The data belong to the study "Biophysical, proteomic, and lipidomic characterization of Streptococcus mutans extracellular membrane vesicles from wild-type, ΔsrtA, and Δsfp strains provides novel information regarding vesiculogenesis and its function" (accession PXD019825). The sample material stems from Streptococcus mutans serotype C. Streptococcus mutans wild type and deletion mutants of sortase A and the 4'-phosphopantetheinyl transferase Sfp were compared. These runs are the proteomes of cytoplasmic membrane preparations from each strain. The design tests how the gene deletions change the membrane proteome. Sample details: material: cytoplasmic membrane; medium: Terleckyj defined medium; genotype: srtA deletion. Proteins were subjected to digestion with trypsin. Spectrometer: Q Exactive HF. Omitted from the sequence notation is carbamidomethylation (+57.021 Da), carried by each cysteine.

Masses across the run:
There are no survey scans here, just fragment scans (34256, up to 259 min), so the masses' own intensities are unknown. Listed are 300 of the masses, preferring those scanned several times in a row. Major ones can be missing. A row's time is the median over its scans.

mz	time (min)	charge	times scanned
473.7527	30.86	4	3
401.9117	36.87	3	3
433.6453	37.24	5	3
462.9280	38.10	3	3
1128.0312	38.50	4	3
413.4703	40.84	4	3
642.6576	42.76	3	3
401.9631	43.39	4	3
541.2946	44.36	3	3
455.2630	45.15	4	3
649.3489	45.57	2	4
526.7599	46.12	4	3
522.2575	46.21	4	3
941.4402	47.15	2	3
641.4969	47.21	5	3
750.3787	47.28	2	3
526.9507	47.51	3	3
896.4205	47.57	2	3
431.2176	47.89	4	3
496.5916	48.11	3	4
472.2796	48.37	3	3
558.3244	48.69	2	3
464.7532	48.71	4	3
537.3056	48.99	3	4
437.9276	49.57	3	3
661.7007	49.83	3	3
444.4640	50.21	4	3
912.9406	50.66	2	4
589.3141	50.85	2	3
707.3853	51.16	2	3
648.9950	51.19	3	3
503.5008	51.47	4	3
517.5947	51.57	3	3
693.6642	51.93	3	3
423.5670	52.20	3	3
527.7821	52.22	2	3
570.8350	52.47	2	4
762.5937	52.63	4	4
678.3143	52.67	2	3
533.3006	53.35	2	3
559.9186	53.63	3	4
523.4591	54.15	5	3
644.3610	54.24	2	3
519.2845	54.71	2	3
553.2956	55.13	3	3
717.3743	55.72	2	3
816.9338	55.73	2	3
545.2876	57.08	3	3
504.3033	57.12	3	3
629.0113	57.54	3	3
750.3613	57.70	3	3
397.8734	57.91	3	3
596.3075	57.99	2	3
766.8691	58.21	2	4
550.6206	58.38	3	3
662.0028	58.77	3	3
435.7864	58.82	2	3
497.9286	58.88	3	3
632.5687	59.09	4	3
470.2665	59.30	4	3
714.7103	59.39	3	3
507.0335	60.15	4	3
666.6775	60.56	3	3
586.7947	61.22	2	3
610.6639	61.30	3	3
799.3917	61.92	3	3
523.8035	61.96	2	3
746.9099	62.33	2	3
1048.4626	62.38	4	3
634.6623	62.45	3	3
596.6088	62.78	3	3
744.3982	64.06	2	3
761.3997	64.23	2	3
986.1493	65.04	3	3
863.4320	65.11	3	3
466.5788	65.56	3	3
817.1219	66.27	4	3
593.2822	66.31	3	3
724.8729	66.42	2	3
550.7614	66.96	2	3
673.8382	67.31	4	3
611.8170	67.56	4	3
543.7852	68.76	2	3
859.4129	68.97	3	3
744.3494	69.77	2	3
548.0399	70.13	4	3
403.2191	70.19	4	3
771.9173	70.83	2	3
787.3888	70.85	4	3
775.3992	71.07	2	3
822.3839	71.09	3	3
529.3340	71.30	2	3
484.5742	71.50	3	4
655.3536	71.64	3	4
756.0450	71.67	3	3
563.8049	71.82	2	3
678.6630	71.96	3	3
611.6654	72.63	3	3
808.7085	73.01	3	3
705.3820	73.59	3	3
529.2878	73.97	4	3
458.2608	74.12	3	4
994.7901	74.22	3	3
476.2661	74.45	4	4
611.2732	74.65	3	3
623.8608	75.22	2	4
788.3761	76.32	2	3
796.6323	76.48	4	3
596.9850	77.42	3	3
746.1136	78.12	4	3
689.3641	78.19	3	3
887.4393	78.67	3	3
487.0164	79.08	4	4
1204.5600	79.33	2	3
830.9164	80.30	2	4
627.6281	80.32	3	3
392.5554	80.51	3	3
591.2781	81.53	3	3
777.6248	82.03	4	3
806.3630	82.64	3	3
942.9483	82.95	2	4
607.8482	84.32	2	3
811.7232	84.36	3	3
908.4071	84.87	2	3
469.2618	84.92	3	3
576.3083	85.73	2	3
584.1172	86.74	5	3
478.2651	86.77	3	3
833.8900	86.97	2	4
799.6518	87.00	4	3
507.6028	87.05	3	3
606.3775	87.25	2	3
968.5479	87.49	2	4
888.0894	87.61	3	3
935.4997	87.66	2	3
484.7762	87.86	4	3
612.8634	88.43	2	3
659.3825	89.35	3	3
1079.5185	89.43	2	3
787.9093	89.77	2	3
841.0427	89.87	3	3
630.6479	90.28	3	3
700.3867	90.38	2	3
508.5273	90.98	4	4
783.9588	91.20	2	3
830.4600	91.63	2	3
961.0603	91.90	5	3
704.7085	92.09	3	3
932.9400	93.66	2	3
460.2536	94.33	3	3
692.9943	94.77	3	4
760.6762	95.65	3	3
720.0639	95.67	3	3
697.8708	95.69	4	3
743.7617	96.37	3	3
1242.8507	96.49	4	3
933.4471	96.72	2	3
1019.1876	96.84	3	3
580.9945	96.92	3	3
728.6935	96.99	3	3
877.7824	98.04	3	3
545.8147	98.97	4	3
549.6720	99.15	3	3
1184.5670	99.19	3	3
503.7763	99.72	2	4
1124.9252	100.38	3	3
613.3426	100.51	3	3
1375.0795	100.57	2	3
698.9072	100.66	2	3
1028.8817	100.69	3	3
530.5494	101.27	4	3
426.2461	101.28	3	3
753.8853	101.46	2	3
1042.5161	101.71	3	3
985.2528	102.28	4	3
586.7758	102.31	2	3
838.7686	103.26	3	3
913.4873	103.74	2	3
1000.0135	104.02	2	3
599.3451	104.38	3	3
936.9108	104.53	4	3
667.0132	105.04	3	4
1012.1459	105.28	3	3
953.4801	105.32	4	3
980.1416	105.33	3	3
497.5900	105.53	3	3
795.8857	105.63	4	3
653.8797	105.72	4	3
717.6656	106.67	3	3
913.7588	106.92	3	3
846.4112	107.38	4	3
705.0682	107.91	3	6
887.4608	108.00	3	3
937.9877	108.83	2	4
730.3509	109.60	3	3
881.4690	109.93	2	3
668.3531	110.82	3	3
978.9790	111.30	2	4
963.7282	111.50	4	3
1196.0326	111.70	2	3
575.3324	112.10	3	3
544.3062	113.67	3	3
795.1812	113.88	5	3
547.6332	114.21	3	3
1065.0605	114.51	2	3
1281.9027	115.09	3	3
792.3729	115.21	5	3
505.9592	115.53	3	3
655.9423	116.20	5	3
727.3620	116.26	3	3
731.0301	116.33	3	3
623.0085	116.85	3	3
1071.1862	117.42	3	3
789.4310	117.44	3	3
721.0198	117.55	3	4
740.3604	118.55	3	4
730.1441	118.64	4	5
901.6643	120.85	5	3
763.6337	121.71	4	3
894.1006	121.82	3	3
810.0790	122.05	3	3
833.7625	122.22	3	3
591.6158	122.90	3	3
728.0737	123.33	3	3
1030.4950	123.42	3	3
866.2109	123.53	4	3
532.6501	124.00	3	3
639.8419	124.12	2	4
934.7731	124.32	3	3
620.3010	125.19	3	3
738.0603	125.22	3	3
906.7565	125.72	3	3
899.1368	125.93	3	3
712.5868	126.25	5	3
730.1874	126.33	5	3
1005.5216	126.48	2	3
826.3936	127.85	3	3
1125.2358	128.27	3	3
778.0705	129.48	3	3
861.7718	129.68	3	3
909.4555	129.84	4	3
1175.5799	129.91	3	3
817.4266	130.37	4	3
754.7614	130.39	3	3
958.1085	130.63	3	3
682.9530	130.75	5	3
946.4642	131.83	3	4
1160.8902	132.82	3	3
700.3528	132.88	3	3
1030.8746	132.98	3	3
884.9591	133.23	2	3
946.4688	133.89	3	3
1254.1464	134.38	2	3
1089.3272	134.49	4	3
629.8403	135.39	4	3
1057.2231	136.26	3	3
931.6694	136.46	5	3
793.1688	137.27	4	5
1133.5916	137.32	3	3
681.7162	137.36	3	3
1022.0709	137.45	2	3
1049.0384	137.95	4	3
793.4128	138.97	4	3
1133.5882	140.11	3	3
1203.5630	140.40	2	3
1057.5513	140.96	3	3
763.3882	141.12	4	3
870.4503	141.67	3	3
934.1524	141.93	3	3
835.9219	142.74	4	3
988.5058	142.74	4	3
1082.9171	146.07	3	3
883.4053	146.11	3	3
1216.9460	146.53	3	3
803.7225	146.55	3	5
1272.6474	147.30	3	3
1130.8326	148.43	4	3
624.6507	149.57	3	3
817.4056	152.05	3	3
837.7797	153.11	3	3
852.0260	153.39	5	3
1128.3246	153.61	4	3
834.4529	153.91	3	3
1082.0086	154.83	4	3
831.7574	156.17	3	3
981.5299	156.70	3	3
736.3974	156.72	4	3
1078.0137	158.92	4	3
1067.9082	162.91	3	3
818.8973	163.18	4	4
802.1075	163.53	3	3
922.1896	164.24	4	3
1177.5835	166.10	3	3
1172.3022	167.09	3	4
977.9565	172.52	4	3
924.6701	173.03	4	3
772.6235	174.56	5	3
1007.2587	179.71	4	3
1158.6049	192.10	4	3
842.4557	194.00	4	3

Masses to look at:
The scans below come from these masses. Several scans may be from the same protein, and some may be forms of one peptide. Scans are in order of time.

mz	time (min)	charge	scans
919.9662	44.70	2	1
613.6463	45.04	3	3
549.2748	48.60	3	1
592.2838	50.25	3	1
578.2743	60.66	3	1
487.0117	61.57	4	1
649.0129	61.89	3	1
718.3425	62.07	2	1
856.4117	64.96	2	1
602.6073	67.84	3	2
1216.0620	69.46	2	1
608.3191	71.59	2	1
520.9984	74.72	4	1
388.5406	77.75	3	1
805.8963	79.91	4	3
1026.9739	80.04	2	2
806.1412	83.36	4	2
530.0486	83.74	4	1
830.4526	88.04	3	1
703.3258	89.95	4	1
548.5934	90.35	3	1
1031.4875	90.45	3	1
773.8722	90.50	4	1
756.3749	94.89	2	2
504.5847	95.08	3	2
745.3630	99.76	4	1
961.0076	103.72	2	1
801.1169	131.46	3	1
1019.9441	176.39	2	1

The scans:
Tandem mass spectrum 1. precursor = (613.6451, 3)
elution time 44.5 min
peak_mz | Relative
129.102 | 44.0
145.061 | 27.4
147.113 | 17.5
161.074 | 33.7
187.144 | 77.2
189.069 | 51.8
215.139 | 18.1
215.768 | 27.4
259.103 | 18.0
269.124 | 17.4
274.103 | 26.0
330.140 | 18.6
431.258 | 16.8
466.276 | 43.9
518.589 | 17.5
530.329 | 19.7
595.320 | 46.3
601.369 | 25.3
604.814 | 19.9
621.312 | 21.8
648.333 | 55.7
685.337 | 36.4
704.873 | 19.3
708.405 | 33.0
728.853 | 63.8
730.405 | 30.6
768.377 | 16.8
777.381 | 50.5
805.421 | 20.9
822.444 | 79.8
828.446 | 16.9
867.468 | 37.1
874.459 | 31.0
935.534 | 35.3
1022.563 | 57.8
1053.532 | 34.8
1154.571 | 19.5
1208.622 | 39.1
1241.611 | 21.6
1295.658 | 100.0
Possible identities: {"GSNATISGESLNLEYRK": 0.99}
Fragment matches:
m/z 129.10: y(1)-H2O+
m/z 145.06: b(2)+
m/z 147.11: y(1)+
m/z 187.14: internal TI-CO
m/z 215.14: internal TI
m/z 259.10: b(3)+
m/z 274.10: internal SGE
m/z 330.14: b(4)+
m/z 466.28: y(3)+
m/z 595.32: y(4)+
m/z 604.81: y(10)++
m/z 648.33: y(11)++
m/z 704.87: y(12)++
m/z 708.41: y(5)+
m/z 805.42: y(6)-NH3+
m/z 822.44: y(6)+
m/z 935.53: y(7)+
m/z 1022.56: y(8)+
m/z 1208.62: y(10)+
m/z 1295.66: y(11)+

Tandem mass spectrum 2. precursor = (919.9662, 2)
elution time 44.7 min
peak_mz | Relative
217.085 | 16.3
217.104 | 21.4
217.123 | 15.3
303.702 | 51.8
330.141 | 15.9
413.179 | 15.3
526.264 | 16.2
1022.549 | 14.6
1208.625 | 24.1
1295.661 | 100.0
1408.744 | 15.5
The same neutral mass as scan 1, in a different charge state and at about the same time. Recurring here: scan 1's b(4)+, y(10)+ and y(11)+.
Possible identities: {"GSNATISGESLNLEYRK": 0.90}
Fragment matches:
m/z 330.14: b(4)+
m/z 413.18: b(5)-H2O+
m/z 526.26: b(6)-H2O+
m/z 1208.63: y(10)+
m/z 1295.66: y(11)+
m/z 1408.74: y(12)+

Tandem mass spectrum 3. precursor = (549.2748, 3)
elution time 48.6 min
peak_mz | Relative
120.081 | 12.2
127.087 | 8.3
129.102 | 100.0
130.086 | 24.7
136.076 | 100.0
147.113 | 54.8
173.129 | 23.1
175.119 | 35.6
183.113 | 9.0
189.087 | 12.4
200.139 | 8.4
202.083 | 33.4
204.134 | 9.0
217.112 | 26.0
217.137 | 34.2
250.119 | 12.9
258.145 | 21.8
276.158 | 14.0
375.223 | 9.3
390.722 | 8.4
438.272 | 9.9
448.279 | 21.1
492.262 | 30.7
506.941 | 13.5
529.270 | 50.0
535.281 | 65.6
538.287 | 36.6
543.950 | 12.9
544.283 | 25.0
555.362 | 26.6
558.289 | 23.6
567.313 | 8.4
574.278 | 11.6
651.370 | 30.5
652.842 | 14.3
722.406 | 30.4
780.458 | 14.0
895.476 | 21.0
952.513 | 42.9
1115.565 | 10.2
Possible identities: {"ESISNYGDGFKTSLK": 0.90}
Fragment matches:
m/z 120.08: imm. F
m/z 129.10: y(1)-H2O+
m/z 130.09: y(1)-NH3+
m/z 136.08: imm. Y
m/z 147.11: y(1)+
m/z 189.09: a(2)+
m/z 448.28: y(4)+
m/z 558.29: y(10)++
m/z 780.46: y(7)+
m/z 895.48: y(8)+
m/z 952.51: y(9)+
m/z 1115.57: y(10)+
Probably mixed in: QVKVEVDQAIYVEK, 3+, precursor 549.97. Ions: y(3)+ 375.22, y(4)+ 538.29, y(5)+ 651.37, y(6)+ 722.41

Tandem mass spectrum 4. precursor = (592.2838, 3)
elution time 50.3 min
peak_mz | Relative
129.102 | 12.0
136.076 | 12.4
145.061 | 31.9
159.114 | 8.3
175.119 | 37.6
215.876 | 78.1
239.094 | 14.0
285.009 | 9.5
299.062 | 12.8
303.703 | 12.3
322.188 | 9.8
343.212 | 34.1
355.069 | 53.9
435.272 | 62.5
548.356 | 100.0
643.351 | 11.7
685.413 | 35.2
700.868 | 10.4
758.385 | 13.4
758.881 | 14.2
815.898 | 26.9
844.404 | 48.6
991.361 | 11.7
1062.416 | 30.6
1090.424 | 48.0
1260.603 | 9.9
Possible identities: {"SGDDDERESVHLIFR": 0.99}
Fragment matches:
m/z 145.06: b(2)+
m/z 175.12: y(1)+
m/z 322.19: y(2)+
m/z 343.21: y(5)++
m/z 435.27: y(3)+
m/z 548.36: y(4)+
m/z 643.35: y(10)++
m/z 685.41: y(5)+
m/z 700.87: y(11)++
m/z 758.39: y(12)++
m/z 758.88: y(12)++ M+1
m/z 815.90: y(13)++
m/z 844.40: y(14)++
m/z 991.36: b(9)+
m/z 1090.42: b(10)+

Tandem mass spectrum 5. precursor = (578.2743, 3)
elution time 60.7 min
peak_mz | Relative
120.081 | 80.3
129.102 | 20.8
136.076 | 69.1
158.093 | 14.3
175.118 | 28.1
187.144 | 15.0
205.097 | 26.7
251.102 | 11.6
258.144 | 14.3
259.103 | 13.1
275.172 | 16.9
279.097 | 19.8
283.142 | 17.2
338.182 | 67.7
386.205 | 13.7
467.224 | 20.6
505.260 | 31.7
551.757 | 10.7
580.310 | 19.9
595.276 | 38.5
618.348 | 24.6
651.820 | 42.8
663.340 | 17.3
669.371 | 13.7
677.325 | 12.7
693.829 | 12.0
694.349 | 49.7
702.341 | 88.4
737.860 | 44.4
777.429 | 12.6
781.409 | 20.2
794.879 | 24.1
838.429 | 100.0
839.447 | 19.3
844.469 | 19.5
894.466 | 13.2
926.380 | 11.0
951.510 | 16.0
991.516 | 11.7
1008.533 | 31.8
Compared with scan 1, this peptide measures about 106.11 Da lighter. Shared peaks include that scan's b(3)+. Shifted by that mass, divided by the ion's charge: scan 1's y(10)++ to 551.76 (y(9)++ here), y(11)++ to 595.28 (y(10)++ here), y(12)++ to 651.82 (y(11)++ here).
Possible identities: {"GSNATISGESLNLEYR with a sodium ion in place of a proton (+21.982 Da) (unlocalised)": 0.90}
Fragment matches:
m/z 136.08: imm. Y
m/z 158.09: y(1)-NH3+
m/z 175.12: y(1)+
m/z 258.14: internal ISG
m/z 259.10: b(3)+
m/z 338.18: y(2)+
m/z 467.22: y(3)+
m/z 551.76: y(9)++
m/z 580.31: y(4)+
m/z 595.28: y(10)++
m/z 651.82: y(11)++
m/z 677.33: y(5)-NH3+
m/z 693.83: y(12)-NH3++
m/z 694.35: y(5)+
m/z 702.34: y(12)++
m/z 737.86: y(13)++
m/z 794.88: y(14)++
m/z 894.47: y(7)+
m/z 926.38: b(10)+

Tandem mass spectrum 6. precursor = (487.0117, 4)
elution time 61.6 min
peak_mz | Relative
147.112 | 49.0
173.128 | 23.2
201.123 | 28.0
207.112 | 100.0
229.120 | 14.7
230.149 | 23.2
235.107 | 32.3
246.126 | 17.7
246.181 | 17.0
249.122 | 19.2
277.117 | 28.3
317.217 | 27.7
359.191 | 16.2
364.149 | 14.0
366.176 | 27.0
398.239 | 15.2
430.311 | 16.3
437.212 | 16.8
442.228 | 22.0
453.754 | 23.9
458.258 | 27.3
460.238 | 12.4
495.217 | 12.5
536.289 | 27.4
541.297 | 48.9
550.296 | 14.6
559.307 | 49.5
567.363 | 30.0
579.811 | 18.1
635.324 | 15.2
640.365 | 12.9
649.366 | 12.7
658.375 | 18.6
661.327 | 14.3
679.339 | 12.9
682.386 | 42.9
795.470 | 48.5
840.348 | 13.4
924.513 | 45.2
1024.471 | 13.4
Possible identities: {"TKEVTVESFELDHIAVK": 0.99}
Fragment matches:
m/z 147.11: y(1)+
m/z 173.13: internal VT-CO
m/z 201.12: internal VT
m/z 207.11: internal SF-CO
m/z 229.12: internal EV
m/z 230.15: b(2)+
m/z 235.11: internal SF
m/z 246.18: y(2)+
m/z 249.12: internal FE-CO
m/z 277.12: internal FE
m/z 317.22: y(3)+
m/z 359.19: b(3)+
m/z 364.15: internal ESF
m/z 366.18: internal LDH
m/z 398.24: y(7)++
m/z 437.21: internal DHIA
m/z 453.75: y(8)-H2O++
m/z 458.26: b(4)+
m/z 495.22: internal ELDH
m/z 536.29: y(9)++
m/z 541.30: b(5)-H2O+
m/z 559.31: b(5)+
m/z 567.36: y(5)+
m/z 579.81: y(10)++
m/z 635.32: y(11)-H2O++
m/z 640.37: b(6)-H2O+
m/z 658.38: b(6)+
m/z 682.39: y(6)+
m/z 795.47: y(7)+
m/z 924.51: y(8)+

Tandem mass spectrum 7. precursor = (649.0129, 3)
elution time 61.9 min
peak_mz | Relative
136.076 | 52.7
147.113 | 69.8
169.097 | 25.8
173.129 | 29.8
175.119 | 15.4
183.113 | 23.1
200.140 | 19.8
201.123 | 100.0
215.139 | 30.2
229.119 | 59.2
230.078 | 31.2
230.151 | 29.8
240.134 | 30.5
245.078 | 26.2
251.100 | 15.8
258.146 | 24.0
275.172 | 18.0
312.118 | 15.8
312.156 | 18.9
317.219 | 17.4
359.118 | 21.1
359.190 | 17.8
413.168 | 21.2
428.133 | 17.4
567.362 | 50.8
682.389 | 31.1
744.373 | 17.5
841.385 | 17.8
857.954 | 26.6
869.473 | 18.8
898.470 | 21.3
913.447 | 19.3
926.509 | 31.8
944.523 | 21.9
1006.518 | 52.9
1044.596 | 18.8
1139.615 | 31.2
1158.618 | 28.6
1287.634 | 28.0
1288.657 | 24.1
The same neutral mass as scan 6, at another charge and at about the same time. Recurring here: scan 6's b(2)+, b(3)+, y(1)+, y(3)+, y(5)+ and y(6)+.
Possible identities: {"TKEVTVESFELDHIAVK": 0.99}
Fragment matches:
m/z 147.11: y(1)+
m/z 230.15: b(2)+
m/z 317.22: y(3)+
m/z 359.19: b(3)+
m/z 567.36: y(5)+
m/z 682.39: y(6)+
m/z 1158.62: y(10)+

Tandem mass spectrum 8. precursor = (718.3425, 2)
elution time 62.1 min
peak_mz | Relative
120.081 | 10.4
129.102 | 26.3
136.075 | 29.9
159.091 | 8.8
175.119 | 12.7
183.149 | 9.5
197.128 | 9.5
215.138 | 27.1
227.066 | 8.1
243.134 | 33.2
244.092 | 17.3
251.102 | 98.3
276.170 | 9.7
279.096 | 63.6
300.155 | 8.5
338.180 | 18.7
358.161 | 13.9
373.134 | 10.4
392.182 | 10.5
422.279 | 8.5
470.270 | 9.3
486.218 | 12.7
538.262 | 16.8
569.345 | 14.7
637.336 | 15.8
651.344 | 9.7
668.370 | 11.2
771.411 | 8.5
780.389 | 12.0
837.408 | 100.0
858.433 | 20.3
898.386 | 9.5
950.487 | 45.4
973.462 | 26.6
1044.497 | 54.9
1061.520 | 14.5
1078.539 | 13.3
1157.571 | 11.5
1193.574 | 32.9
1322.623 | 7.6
Possible identities: {"DYIADSSDFKFK": 0.99}
Fragment matches:
m/z 120.08: imm. F
m/z 129.10: y(1)-H2O+
m/z 136.08: imm. Y
m/z 251.10: a(2)+
m/z 276.17: y(2)-H2O+
m/z 279.10: b(2)+
m/z 300.16: internal IAD
m/z 392.18: b(3)+
m/z 422.28: y(3)+
m/z 538.26: internal DFKF
m/z 569.35: y(4)+
m/z 771.41: y(6)+
m/z 858.43: y(7)+
m/z 973.46: y(8)+
m/z 1044.50: y(9)+
m/z 1157.57: y(10)+

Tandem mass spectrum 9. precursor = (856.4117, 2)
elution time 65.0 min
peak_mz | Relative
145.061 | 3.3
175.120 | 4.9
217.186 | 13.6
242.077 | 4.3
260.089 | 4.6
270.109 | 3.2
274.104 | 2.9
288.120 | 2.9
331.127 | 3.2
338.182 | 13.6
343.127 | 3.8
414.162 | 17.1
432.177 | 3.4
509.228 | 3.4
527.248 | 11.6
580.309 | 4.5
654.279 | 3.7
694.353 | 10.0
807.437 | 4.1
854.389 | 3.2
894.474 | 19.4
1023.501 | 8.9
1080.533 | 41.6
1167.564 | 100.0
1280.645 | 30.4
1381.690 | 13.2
Against scan 5, the neutral mass is about 20.99 Da lighter. Recurring here: scan 5's y(1)+, y(2)+, y(4)+, y(5)+ and y(7)+.
Possible identities: {"GSN[Deamidated]ATISGESLNLEYR": 0.98}
Fragment matches:
m/z 145.06: b(2)+
m/z 175.12: y(1)+
m/z 242.08: b(3)-H2O+
m/z 260.09: b(3)+
m/z 270.11: internal N[Deamidated]AT-H2O
m/z 274.10: internal SN[Deamidated]A
m/z 288.12: internal N[Deamidated]AT
m/z 331.13: b(4)+
m/z 338.18: y(2)+
m/z 414.16: b(5)-H2O+
m/z 432.18: b(5)+
m/z 527.25: b(6)-H2O+
m/z 580.31: y(4)+
m/z 694.35: y(5)+
m/z 807.44: y(6)+
m/z 894.47: y(7)+
m/z 1023.50: y(8)+
m/z 1080.53: y(9)+
m/z 1167.56: y(10)+
m/z 1280.65: y(11)+
m/z 1381.69: y(12)+

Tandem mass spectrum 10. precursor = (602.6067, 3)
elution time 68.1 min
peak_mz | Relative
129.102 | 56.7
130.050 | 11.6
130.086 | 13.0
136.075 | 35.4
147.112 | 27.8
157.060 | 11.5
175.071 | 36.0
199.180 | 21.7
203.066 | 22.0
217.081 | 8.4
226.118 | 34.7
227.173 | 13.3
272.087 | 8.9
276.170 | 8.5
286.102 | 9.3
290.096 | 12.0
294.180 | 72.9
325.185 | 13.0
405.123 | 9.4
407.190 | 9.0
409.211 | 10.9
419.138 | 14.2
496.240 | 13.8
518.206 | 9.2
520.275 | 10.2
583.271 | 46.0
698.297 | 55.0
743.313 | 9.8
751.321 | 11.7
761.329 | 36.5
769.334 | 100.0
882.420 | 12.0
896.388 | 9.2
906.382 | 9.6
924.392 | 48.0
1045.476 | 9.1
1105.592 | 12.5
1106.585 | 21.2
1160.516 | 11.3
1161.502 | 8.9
Possible identities: {"DSTDVKDYIADSSDFK": 0.99}
Fragment matches:
m/z 129.10: y(1)-H2O+
m/z 130.09: y(1)-NH3+
m/z 136.08: imm. Y
m/z 147.11: y(1)+
m/z 175.07: a(2)+
m/z 203.07: b(2)+
m/z 217.08: internal TD
m/z 272.09: internal DSS-H2O
m/z 276.17: y(2)-H2O+
m/z 286.10: b(3)-H2O+
m/z 290.10: internal DSS
m/z 294.18: y(2)+
m/z 405.12: internal DSSD
m/z 407.19: internal KDY
m/z 409.21: y(3)+
m/z 419.14: b(4)+
m/z 496.24: y(4)+
m/z 518.21: b(5)+
m/z 520.28: internal KDYI
m/z 583.27: y(5)+
m/z 698.30: y(6)+
m/z 743.31: b(7)-H2O+
m/z 751.32: y(7)-H2O+
m/z 761.33: b(7)+
m/z 769.33: y(7)+
m/z 882.42: y(8)+
m/z 906.38: b(8)-H2O+
m/z 924.39: b(8)+
m/z 1045.48: y(9)+
m/z 1160.52: y(10)+

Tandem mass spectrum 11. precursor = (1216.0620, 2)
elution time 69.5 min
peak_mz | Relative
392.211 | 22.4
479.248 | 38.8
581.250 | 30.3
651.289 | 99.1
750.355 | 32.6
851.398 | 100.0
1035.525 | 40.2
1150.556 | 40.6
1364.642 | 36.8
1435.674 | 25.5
Possible identities: {"SYKSDWTQADVDALTVGDSSTGK": 0.90}
Fragment matches:
m/z 392.21: y(4)+
m/z 479.25: y(5)+
m/z 581.25: b(5)+
m/z 651.29: y(7)+
m/z 750.36: y(8)+
m/z 851.40: y(9)+
m/z 1035.53: y(11)+
m/z 1150.56: y(12)+
m/z 1364.64: y(14)+
m/z 1435.67: y(15)+

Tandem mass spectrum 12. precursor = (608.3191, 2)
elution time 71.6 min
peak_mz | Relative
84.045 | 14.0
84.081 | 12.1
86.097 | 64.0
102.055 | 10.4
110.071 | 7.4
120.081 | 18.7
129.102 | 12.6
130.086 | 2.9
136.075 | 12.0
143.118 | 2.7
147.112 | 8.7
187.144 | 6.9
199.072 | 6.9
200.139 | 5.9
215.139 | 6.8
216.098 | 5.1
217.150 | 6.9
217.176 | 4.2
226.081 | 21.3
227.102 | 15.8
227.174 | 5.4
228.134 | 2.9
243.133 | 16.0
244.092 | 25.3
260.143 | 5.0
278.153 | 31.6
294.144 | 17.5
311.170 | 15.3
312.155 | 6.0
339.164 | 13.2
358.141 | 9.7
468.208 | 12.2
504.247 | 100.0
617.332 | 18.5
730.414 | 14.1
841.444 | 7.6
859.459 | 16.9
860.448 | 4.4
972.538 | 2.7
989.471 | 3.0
Possible identities: {"ENIELIPEMK": 0.99}
Fragment matches:
m/z 84.05: imm. E-H2O
m/z 84.08: imm. K-NH3
m/z 86.10: imm. L/I
m/z 102.06: a(1)+
m/z 129.10: y(1)-H2O+
m/z 130.09: y(1)-NH3+
m/z 147.11: y(1)+
m/z 200.14: internal NI-CO
m/z 215.14: internal IE-CO
m/z 216.10: a(2)+
m/z 226.08: b(2)-H2O+
m/z 227.10: internal PE
m/z 227.17: internal LI
m/z 228.13: internal NI
m/z 243.13: internal IE
m/z 244.09: b(2)+
m/z 260.14: y(2)-H2O+
m/z 278.15: y(2)+
m/z 339.16: b(3)-H2O+
m/z 358.14: internal PEM
m/z 468.21: b(4)-H2O+
m/z 504.25: y(4)+
m/z 617.33: y(5)+
m/z 730.41: y(6)+
m/z 841.44: y(7)-H2O+
m/z 859.46: y(7)+
m/z 972.54: y(8)+

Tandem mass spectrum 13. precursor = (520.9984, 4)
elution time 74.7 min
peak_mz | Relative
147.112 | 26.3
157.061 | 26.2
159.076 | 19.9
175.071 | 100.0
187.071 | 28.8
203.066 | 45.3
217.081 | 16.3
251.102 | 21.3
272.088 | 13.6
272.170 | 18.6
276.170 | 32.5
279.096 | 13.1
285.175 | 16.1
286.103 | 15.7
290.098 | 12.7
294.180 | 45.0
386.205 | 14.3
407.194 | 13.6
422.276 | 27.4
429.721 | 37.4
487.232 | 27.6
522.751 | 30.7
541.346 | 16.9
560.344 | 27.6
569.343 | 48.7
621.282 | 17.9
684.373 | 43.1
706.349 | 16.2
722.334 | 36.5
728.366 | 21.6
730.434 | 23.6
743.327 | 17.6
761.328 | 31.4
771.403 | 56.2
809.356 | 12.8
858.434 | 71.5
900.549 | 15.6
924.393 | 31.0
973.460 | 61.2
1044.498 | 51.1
Against scan 10, the neutral mass is about 275.17 Da heavier. Recurring here: scan 10's b(2)+, b(7)+, b(8)+, y(1)+ and y(2)+. Shifted by that mass: scan 10's y(3)+ to 684.37 (y(5)+ here), y(4)+ to 771.40 (y(6)+ here), y(5)+ to 858.43 (y(7)+ here), y(6)+ to 973.46 (y(8)+ here), y(7)+ to 1044.50 (y(9)+ here).
Possible identities: {"DSTDVKDYIADSSDFKFK": 0.99}
Fragment matches:
m/z 147.11: y(1)+
m/z 159.08: internal AD-CO
m/z 175.07: a(2)+
m/z 187.07: internal AD
m/z 203.07: b(2)+
m/z 217.08: internal TD
m/z 251.10: internal DY-CO
m/z 272.09: internal DSS-H2O
m/z 276.17: y(2)-H2O+
m/z 279.10: internal DY
m/z 285.18: y(4)++
m/z 286.10: b(3)-H2O+
m/z 290.10: internal DSS
m/z 294.18: y(2)+
m/z 386.21: y(6)++
m/z 407.19: internal KDY
m/z 422.28: y(3)+
m/z 429.72: y(7)++
m/z 487.23: y(8)++
m/z 522.75: y(9)++
m/z 569.34: y(4)+
m/z 684.37: y(5)+
m/z 761.33: b(7)+
m/z 771.40: y(6)+
m/z 858.43: y(7)+
m/z 924.39: b(8)+
m/z 973.46: y(8)+
m/z 1044.50: y(9)+

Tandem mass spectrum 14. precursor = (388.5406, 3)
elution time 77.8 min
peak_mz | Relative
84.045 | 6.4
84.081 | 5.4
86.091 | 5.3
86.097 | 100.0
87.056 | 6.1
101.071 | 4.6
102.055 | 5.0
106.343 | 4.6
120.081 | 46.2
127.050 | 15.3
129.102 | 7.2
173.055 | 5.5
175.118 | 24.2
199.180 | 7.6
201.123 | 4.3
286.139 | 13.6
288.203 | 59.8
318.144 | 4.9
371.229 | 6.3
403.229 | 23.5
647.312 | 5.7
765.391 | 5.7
Possible identities: {"GDLITNFDIR": 0.99}
Fragment matches:
m/z 86.10: imm. L/I
m/z 87.06: imm. N
m/z 120.08: imm. F
m/z 173.06: b(2)+
m/z 175.12: y(1)+
m/z 286.14: b(3)+
m/z 288.20: y(2)+
m/z 403.23: y(3)+
m/z 647.31: y(5)-NH3+
m/z 765.39: y(6)+

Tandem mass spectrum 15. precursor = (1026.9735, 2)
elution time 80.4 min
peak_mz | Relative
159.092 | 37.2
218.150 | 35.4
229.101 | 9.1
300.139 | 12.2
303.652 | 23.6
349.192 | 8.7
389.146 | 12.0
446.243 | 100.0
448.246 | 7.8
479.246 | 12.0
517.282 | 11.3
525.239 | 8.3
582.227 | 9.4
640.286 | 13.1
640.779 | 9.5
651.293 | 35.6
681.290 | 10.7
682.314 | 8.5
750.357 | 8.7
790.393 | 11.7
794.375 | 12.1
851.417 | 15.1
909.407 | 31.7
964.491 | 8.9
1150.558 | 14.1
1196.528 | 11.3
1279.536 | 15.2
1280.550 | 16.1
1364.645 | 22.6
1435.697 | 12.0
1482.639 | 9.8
Compared with scan 11, the neutral mass is about 378.18 Da lighter. Shared peaks include that scan's y(5)+, y(7)+, y(8)+, y(9)+, y(12)+, y(14)+ and y(15)+.
Possible identities: {"SDWTQADVDALTVGDSSTGK": 0.90}
Fragment matches:
m/z 159.09: imm. W
m/z 389.15: b(3)+
m/z 479.25: y(5)+
m/z 651.29: y(7)+
m/z 750.36: y(8)+
m/z 851.42: y(9)+
m/z 964.49: y(10)+
m/z 1150.56: y(12)+
m/z 1364.65: y(14)+
m/z 1435.70: y(15)+

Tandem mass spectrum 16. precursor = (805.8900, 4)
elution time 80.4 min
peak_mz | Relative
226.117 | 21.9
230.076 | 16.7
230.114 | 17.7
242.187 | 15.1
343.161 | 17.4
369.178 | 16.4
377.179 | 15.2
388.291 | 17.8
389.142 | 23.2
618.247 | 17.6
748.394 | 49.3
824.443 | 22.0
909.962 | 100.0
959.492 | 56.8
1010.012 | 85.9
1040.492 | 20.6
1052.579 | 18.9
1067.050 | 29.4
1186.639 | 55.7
Possible identities: {"SDWTQADVDALTVGDSSTGKGGDNLNEVLKK": 0.60}
Fragment matches:
m/z 230.08: internal DN
m/z 230.11: internal TQ
m/z 242.19: internal LK
m/z 343.16: internal DNL
m/z 388.29: y(3)+
m/z 389.14: b(3)+
m/z 618.25: b(5)+
m/z 909.96: y(18)++
m/z 959.49: y(19)++
m/z 1010.01: y(20)++
m/z 1186.64: y(11)+

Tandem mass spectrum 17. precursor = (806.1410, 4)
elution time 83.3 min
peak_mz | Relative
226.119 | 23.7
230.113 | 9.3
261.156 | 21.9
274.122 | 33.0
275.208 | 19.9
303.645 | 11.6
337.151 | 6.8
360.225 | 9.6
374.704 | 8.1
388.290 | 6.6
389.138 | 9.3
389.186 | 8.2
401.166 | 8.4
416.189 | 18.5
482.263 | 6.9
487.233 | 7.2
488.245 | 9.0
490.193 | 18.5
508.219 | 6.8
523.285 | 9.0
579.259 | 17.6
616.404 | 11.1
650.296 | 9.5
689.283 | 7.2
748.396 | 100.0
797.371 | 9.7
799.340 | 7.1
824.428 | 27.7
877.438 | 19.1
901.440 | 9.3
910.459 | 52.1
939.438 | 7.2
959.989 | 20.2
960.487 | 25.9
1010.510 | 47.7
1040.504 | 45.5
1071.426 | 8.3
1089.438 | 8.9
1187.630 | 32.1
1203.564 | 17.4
Possible identities: {"SDWTQADVDALTVGDSSTGKGGDNLN[Deamidated]EVLKK": 0.50, "SDWTQADVDALTVGDSSTGKGGDN[Deamidated]LNEVLKK": 0.35}
Positional isomers that this scan does not fully resolve.
Fragment matches for the first candidate:
m/z 275.21: y(2)+
m/z 388.29: y(3)+
m/z 389.14: b(3)+
m/z 401.17: internal ADVD
m/z 416.19: internal WTQ
m/z 490.19: b(4)+
m/z 616.40: y(5)+
m/z 689.28: b(6)+
m/z 824.43: y(16)++
m/z 901.44: y(18)-H2O++
m/z 910.46: y(18)++
m/z 959.99: y(19)++
m/z 960.49: y(19)++ M+1
m/z 1010.51: y(20)++
m/z 1071.43: b(10)-H2O+
m/z 1089.44: b(10)+
m/z 1187.63: y(11)+

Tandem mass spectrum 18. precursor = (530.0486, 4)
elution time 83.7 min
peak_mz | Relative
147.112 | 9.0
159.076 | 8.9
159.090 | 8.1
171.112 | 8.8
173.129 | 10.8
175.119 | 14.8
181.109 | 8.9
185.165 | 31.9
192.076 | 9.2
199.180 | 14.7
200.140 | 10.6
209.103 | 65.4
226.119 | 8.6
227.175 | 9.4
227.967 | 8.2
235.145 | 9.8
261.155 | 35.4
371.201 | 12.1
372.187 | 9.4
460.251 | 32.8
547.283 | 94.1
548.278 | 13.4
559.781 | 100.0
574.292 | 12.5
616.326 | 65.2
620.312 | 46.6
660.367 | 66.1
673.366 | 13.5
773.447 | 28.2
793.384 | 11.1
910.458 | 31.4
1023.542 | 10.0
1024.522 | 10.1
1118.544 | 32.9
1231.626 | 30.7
Possible identities: {"AHEEGLRPLDLILISAQNK": 0.99}
Fragment matches:
m/z 147.11: y(1)+
m/z 159.08: internal SA
m/z 171.11: internal GL
m/z 181.11: a(2)+
m/z 199.18: internal LI-CO
m/z 209.10: b(2)+
m/z 227.18: internal LI
m/z 261.16: y(2)+
m/z 371.20: y(3)-H2O+
m/z 372.19: y(3)-NH3+
m/z 460.25: y(4)+
m/z 547.28: y(5)+
m/z 559.78: b(10)++
m/z 616.33: b(11)++
m/z 660.37: y(6)+
m/z 773.45: y(7)+
m/z 793.38: b(7)+
m/z 1118.54: b(10)+
m/z 1231.63: b(11)+

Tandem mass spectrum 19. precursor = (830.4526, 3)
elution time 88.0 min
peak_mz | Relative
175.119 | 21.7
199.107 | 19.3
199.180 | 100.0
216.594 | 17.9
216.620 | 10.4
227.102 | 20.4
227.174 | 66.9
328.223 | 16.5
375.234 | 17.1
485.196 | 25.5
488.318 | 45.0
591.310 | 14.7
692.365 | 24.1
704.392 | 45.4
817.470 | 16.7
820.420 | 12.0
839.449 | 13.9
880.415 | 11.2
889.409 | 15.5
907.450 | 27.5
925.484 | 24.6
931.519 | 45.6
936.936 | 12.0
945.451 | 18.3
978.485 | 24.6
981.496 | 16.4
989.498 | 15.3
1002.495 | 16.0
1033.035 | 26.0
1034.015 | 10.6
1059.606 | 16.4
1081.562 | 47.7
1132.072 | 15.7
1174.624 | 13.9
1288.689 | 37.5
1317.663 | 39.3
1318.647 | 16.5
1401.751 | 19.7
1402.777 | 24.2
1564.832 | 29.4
Possible identities: {"LITPSQGDIYLNDKNITDISLR": 0.90}
Fragment matches:
m/z 175.12: y(1)+
m/z 199.11: internal TP
m/z 199.18: a(2)+
m/z 227.17: b(2)+
m/z 328.22: b(3)+
m/z 375.23: y(3)+
m/z 485.20: internal PSQGD
m/z 488.32: y(4)+
m/z 704.39: y(6)+
m/z 817.47: y(7)+
m/z 839.45: y(14)++
m/z 925.48: b(9)+
m/z 931.52: y(8)+
m/z 989.50: y(17)++
m/z 1033.04: y(18)++
m/z 1059.61: y(9)+
m/z 1081.56: y(19)++
m/z 1132.07: y(20)++
m/z 1174.62: y(10)+
m/z 1288.69: y(11)+
m/z 1401.75: y(12)+
m/z 1564.83: y(13)+

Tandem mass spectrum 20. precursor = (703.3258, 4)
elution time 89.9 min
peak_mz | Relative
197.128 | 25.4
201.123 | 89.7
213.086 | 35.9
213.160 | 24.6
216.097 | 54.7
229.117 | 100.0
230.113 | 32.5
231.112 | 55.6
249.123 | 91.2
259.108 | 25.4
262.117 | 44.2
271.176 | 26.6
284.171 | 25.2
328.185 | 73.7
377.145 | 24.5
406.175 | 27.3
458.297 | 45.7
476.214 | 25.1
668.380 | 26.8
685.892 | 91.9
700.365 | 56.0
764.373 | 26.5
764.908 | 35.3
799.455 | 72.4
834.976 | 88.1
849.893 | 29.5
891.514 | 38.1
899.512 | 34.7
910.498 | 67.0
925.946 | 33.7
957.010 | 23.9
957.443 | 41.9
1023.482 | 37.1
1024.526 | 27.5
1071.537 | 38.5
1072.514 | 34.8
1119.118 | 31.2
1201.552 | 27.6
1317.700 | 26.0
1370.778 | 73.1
Possible identities: no peptide assigned

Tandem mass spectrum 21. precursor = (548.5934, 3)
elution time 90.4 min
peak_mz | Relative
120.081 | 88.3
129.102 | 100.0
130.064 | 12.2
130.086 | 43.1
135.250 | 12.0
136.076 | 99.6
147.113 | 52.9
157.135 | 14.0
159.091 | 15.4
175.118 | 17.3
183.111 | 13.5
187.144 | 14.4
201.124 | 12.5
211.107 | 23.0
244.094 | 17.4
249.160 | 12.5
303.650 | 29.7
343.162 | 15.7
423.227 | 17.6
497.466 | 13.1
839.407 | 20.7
Possible identities: no confident match

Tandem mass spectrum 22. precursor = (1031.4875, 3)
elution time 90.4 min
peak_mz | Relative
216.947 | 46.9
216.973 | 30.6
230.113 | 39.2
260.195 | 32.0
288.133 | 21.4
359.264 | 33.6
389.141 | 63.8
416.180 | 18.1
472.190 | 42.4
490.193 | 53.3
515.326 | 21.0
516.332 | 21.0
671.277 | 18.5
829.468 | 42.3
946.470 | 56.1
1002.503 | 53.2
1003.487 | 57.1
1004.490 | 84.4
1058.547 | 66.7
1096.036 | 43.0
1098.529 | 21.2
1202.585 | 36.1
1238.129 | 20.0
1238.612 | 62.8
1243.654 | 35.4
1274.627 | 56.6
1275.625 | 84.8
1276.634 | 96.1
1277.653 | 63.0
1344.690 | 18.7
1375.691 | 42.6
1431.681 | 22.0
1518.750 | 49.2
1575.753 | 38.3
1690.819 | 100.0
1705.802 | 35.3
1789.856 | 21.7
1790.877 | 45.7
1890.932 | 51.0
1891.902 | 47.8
Against scan 15, the neutral mass is about 1039.51 Da heavier. The peaks in common include scan 15's b(3)+. Moved by the same mass: that scan's y(5)+ to 1518.75 (y(15)+ here), y(7)+ to 1690.82 (y(17)+ here), y(8)+ to 1789.86 (y(18)+ here), y(9)+ to 1890.93 (y(19)+ here).
Possible identities: {"SDWTQADVDALTVGDSSTGKGGDNLNEVLK": 0.90}
Fragment matches:
m/z 260.20: y(2)+
m/z 359.26: y(3)+
m/z 389.14: b(3)+
m/z 472.19: b(4)-H2O+
m/z 490.19: b(4)+
m/z 671.28: b(6)-H2O+
m/z 829.47: y(7)+
m/z 1002.50: y(20)++
m/z 1058.55: y(10)+
m/z 1202.59: y(24)++
m/z 1238.13: y(25)++
m/z 1243.65: y(12)+
m/z 1344.69: y(13)+
m/z 1518.75: y(15)+
m/z 1690.82: y(17)+
m/z 1789.86: y(18)+
m/z 1890.93: y(19)+

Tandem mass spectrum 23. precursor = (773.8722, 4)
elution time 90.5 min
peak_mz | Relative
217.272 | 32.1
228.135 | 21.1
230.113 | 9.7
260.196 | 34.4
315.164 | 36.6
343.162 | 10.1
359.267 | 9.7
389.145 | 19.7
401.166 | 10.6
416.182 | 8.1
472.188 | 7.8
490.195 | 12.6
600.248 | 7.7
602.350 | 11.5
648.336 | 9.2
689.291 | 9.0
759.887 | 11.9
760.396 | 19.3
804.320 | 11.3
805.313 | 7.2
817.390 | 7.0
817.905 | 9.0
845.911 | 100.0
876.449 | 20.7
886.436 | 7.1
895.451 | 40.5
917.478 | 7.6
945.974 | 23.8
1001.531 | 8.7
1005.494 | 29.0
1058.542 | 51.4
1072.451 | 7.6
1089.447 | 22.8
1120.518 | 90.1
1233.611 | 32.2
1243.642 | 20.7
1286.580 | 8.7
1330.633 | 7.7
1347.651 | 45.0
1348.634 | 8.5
The same neutral mass as scan 22, at another charge and at about the same time. Recurring here: scan 22's b(3)+, b(4)+, y(2)+, y(3)+, y(10)+ and y(12)+.
Possible identities: {"SDWTQADVDALTVGDSSTGKGGDNLNEVLK": 0.99}
Fragment matches:
m/z 228.14: internal NL
m/z 230.11: internal TQ
m/z 260.20: y(2)+
m/z 343.16: internal DNL
m/z 359.27: y(3)+
m/z 389.15: b(3)+
m/z 401.17: internal ADVD
m/z 472.19: b(4)-H2O+
m/z 490.20: b(4)+
m/z 600.25: b(5)-H2O+
m/z 602.35: y(5)+
m/z 689.29: b(6)+
m/z 759.89: y(15)++
m/z 804.32: b(7)+
m/z 817.39: y(16)++
m/z 845.91: y(17)++
m/z 886.44: y(18)-H2O++
m/z 895.45: y(18)++
m/z 945.97: y(19)++
m/z 1001.53: y(9)+
m/z 1058.54: y(10)+
m/z 1089.45: b(10)+
m/z 1243.64: y(12)+
Probably mixed in: SINLDEDLMQEIK, 2+, precursor 774.38. Ions: b(3)+ 315.16, y(5)+ 648.34, y(7)+ 876.45, y(8)+ 1005.49, y(9)+ 1120.52, y(11)+ 1347.65

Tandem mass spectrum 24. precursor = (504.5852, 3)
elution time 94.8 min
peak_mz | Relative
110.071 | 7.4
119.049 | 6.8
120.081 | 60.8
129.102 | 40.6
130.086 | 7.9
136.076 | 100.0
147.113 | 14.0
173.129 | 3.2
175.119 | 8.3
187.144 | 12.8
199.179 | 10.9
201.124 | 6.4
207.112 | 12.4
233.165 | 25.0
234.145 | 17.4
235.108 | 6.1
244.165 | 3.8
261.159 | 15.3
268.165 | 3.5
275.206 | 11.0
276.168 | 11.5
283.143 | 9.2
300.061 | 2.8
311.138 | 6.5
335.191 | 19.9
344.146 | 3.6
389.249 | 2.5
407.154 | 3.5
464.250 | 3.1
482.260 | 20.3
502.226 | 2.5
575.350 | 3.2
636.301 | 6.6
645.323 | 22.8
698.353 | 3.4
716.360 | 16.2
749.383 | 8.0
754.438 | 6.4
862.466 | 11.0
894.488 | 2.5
Possible identities: {"FILSDGYAYFTSK": 0.99}
Fragment matches:
m/z 120.08: imm. F
m/z 129.10: y(1)-H2O+
m/z 130.09: y(1)-NH3+
m/z 136.08: imm. Y
m/z 147.11: y(1)+
m/z 173.13: internal LS-CO
m/z 201.12: internal LS
m/z 207.11: internal YA-CO
m/z 233.17: a(2)+
m/z 234.15: y(2)+
m/z 235.11: internal YA
m/z 261.16: b(2)+
m/z 283.14: internal YF-CO
m/z 311.14: internal YF
m/z 335.19: y(3)+
m/z 407.15: internal DGYA
m/z 464.25: y(4)-H2O+
m/z 482.26: y(4)+
m/z 645.32: y(5)+
m/z 698.35: y(6)-H2O+
m/z 716.36: y(6)+

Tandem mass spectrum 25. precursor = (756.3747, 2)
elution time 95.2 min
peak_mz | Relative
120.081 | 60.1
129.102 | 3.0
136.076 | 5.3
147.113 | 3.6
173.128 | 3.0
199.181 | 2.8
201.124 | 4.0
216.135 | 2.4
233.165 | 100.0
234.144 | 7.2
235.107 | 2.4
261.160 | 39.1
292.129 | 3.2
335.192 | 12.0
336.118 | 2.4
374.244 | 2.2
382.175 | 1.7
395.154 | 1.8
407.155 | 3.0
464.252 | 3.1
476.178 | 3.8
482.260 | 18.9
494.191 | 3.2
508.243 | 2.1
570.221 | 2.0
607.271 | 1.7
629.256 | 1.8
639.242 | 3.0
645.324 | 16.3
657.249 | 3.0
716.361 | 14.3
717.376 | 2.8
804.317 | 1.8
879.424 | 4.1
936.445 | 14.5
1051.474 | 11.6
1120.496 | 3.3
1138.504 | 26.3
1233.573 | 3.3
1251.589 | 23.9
The same neutral mass as scan 24, at another charge and at about the same time. Recurring here: scan 24's b(2)+, y(1)+, y(2)+, y(3)+, y(4)+, y(5)+ and y(6)+.
Possible identities: {"FILSDGYAYFTSK": 0.99}
Fragment matches:
m/z 120.08: imm. F
m/z 129.10: y(1)-H2O+
m/z 136.08: imm. Y
m/z 147.11: y(1)+
m/z 173.13: internal LS-CO
m/z 201.12: internal LS
m/z 216.14: y(2)-H2O+
m/z 233.17: a(2)+
m/z 234.14: y(2)+
m/z 235.11: internal YA
m/z 261.16: b(2)+
m/z 292.13: internal GYA
m/z 335.19: y(3)+
m/z 336.12: internal DGY
m/z 374.24: b(3)+
m/z 382.18: internal AYF
m/z 407.16: internal DGYA
m/z 464.25: y(4)-H2O+
m/z 482.26: y(4)+
m/z 645.32: y(5)+
m/z 716.36: y(6)+
m/z 879.42: y(7)+
m/z 936.45: y(8)+
m/z 1051.47: y(9)+
m/z 1120.50: y(10)-H2O+
m/z 1138.50: y(10)+
m/z 1233.57: y(11)-H2O+
m/z 1251.59: y(11)+

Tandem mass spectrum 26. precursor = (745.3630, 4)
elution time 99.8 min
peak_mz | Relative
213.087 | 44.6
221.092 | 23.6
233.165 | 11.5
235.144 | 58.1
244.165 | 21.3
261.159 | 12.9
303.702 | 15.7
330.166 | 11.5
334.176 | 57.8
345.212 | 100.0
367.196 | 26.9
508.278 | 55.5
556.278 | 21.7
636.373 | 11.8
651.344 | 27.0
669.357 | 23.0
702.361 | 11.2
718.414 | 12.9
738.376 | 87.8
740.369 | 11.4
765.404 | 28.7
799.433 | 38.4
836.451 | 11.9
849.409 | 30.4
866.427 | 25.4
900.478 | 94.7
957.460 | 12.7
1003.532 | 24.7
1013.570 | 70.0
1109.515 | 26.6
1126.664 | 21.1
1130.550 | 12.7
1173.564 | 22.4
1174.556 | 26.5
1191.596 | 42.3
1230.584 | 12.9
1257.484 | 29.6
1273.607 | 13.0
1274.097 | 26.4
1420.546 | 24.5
Possible identities: {"LGYVSLEFAQQSNDDYLLTYKYPTK, carrying a sodium ion in place of a proton (+21.982 Da) at an undetermined site": 0.40}
Fragment matches:
m/z 221.09: internal GY
m/z 334.18: b(3)+
m/z 345.21: y(3)+
m/z 508.28: y(4)+
m/z 556.28: internal TYKY
m/z 636.37: y(5)+
m/z 799.43: y(6)+
m/z 849.41: y(21)+++
m/z 900.48: y(7)+
m/z 1013.57: y(8)+
m/z 1126.66: y(9)+
m/z 1130.55: b(10)+
m/z 1173.56: y(19)++
m/z 1273.61: y(21)++

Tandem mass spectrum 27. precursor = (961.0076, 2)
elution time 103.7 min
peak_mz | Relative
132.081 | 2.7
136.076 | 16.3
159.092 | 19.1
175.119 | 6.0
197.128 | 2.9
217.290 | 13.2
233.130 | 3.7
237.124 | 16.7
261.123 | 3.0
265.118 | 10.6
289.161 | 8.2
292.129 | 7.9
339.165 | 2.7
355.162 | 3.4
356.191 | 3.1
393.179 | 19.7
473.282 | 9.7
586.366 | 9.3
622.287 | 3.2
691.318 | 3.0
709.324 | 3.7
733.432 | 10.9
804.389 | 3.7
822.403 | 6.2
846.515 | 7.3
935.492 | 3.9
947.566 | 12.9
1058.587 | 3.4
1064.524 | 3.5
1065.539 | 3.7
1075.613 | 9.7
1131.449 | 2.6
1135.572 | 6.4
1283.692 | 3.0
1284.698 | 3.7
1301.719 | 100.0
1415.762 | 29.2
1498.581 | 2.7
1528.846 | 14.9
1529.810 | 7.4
Possible identities: {"TYQLNPEQTLFLGGLAR": 0.90}
Fragment matches:
m/z 136.08: imm. Y
m/z 175.12: y(1)+
m/z 237.12: a(2)+
m/z 265.12: b(2)+
m/z 292.13: internal YQ
m/z 355.16: internal PEQ
m/z 356.19: internal QLN
m/z 393.18: b(3)+
m/z 473.28: y(5)+
m/z 586.37: y(6)+
m/z 733.43: y(7)+
m/z 846.52: y(8)+
m/z 947.57: y(9)+
m/z 1284.70: y(12)-NH3+
m/z 1301.72: y(12)+
m/z 1415.76: y(13)+
m/z 1528.85: y(14)+

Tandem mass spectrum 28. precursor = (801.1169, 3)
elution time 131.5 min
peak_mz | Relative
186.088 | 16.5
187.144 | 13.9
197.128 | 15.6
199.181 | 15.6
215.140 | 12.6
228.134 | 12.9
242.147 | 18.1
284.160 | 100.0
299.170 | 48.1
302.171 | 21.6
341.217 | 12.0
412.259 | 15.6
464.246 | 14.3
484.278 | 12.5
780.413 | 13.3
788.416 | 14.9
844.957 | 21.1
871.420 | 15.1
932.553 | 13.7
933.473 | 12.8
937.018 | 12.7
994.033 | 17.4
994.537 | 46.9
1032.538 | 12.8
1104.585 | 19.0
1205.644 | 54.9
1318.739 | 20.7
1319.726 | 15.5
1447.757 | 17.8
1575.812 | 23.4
Possible identities: {"STLINAIIQEITGDKNIITTSR": 0.99}
Fragment matches:
m/z 186.09: internal NA
m/z 187.14: internal TL-CO
m/z 197.13: internal TL-H2O
m/z 215.14: internal TL
m/z 228.13: internal IN
m/z 242.15: internal IQ
m/z 284.16: b(3)-H2O+
m/z 299.17: internal INA
m/z 302.17: b(3)+
m/z 341.22: internal LIN
m/z 464.25: y(4)+
m/z 788.42: y(14)++
m/z 844.96: y(15)++
m/z 932.55: y(8)+
m/z 937.02: y(17)++
m/z 994.03: y(18)++
m/z 1104.59: y(10)+
m/z 1205.64: y(11)+
m/z 1318.74: y(12)+
m/z 1447.76: y(13)+
m/z 1575.81: y(14)+

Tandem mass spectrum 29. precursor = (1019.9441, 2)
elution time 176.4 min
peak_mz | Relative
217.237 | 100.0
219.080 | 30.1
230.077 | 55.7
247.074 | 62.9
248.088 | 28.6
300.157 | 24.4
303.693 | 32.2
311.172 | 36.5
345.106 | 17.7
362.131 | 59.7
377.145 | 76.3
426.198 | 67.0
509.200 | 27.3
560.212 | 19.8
Possible identities: {"DMAQNPVNDFVADLFGGDN": 0.90}
Fragment matches:
m/z 219.08: a(2)+
m/z 230.08: y(2)-H2O+
m/z 247.07: b(2)+
m/z 248.09: y(2)+
m/z 300.16: internal ADL
m/z 311.17: internal NPV
m/z 345.11: y(4)-NH3+
m/z 362.13: y(4)+
m/z 377.15: internal NDF
m/z 426.20: internal PVND
m/z 509.20: y(5)+
m/z 560.21: b(5)+

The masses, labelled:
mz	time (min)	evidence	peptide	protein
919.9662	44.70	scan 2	GSNATISGESLNLEYRK	MFS transporter (A0AAX1K0G0)
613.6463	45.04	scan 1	GSNATISGESLNLEYRK	MFS transporter (A0AAX1K0G0)
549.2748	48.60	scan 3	ESISNYGDGFKTSLK	MFS transporter (A0AAX1K0G0)
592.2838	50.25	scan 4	SGDDDERESVHLIFR	MFS transporter (A0AAX1K0G0)
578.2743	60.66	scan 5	GSNATISGESLNLEYR plus a sodium ion in place of a proton (+21.982 Da), site not determined	MFS transporter (A0AAX1K0G0)
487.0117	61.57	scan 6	TKEVTVESFELDHIAVK	luxS
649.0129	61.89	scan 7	TKEVTVESFELDHIAVK	luxS
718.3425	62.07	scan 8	DYIADSSDFKFK	MFS transporter (A0AAX1K0G0)
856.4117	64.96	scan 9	GSN[Deamidated]ATISGESLNLEYR	MFS transporter (A0AAX1K0G0)
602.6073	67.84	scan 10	DSTDVKDYIADSSDFK	MFS transporter (A0AAX1K0G0)
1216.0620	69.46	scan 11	SYKSDWTQADVDALTVGDSSTGK	MFS transporter (A0AAX1K0G0)
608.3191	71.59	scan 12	ENIELIPEMK	ABC-type quaternary amine transporter (A0AAX1K4H2)
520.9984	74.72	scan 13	DSTDVKDYIADSSDFKFK	MFS transporter (A0AAX1K0G0)
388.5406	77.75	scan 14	GDLITNFDIR	luxS
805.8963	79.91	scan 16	SDWTQADVDALTVGDSSTGKGGDNLNEVLKK (uncertain)	MFS transporter (A0AAX1K0G0), if the peptide is right
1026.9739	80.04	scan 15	SDWTQADVDALTVGDSSTGK	MFS transporter (A0AAX1K0G0)
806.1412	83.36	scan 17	SDWTQADVDALTVGDSSTGKGGDNLN[Deamidated]EVLKK (site uncertain)	MFS transporter (A0AAX1K0G0)
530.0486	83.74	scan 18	AHEEGLRPLDLILISAQNK	GTP-binding protein (Q8DSI4)
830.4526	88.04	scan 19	LITPSQGDIYLNDKNITDISLR	ABC-type quaternary amine transporter (A0AAX1K4H2)
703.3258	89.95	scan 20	no label	-
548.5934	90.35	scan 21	no label	-
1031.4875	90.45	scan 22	SDWTQADVDALTVGDSSTGKGGDNLNEVLK	MFS transporter (A0AAX1K0G0)
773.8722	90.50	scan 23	SDWTQADVDALTVGDSSTGKGGDNLNEVLK	MFS transporter (A0AAX1K0G0)
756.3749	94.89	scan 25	FILSDGYAYFTSK	MFS transporter (A0AAX1K0G0)
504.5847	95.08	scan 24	FILSDGYAYFTSK	MFS transporter (A0AAX1K0G0)
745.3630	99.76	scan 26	LGYVSLEFAQQSNDDYLLTYKYPTK plus a sodium ion in place of a proton (+21.982 Da), site not determined (only a guess)	MFS transporter (A0AAX1K0G0), if the peptide is right
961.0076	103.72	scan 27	TYQLNPEQTLFLGGLAR	GTP-binding protein (Q8DSI4)
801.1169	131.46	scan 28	STLINAIIQEITGDKNIITTSR	GTP-binding protein (Q8DSI4)
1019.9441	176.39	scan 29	DMAQNPVNDFVADLFGGDN	ABC-type quaternary amine transporter (A0AAX1K4H2)

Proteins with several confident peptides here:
- Scans 1, 2, 3, 4, 5, 8, 9, 10, 11, 13, 15, 17, 22, 23, 24 and 25: 12 peptides of MFS transporter (IGS65_006205, A0AAX1K0G0). These scans cover residues 209-226, 258-289, 296-308, 317-350 and 359-373 of its 411 residues. Scans 16 and 26 may belong here too.
- Scans 6, 7 and 14: 2 peptides of S-ribosylhomocysteine lyase (luxS, Q8DVK8). These scans cover residues 2-18 and 33-42 of its 160 residues.
- Scans 12, 19 and 29: 3 peptides of ABC-type quaternary amine transporter (IGS65_002770, A0AAX1K4H2). These scans cover residues 50-71, 94-103 and 222-240 of its 240 residues.
- Scans 18, 27 and 28: 3 peptides of GTP-binding protein (SMU_1801c, Q8DSI4). These scans cover residues 129-147, 177-198 and 251-267 of its 368 residues.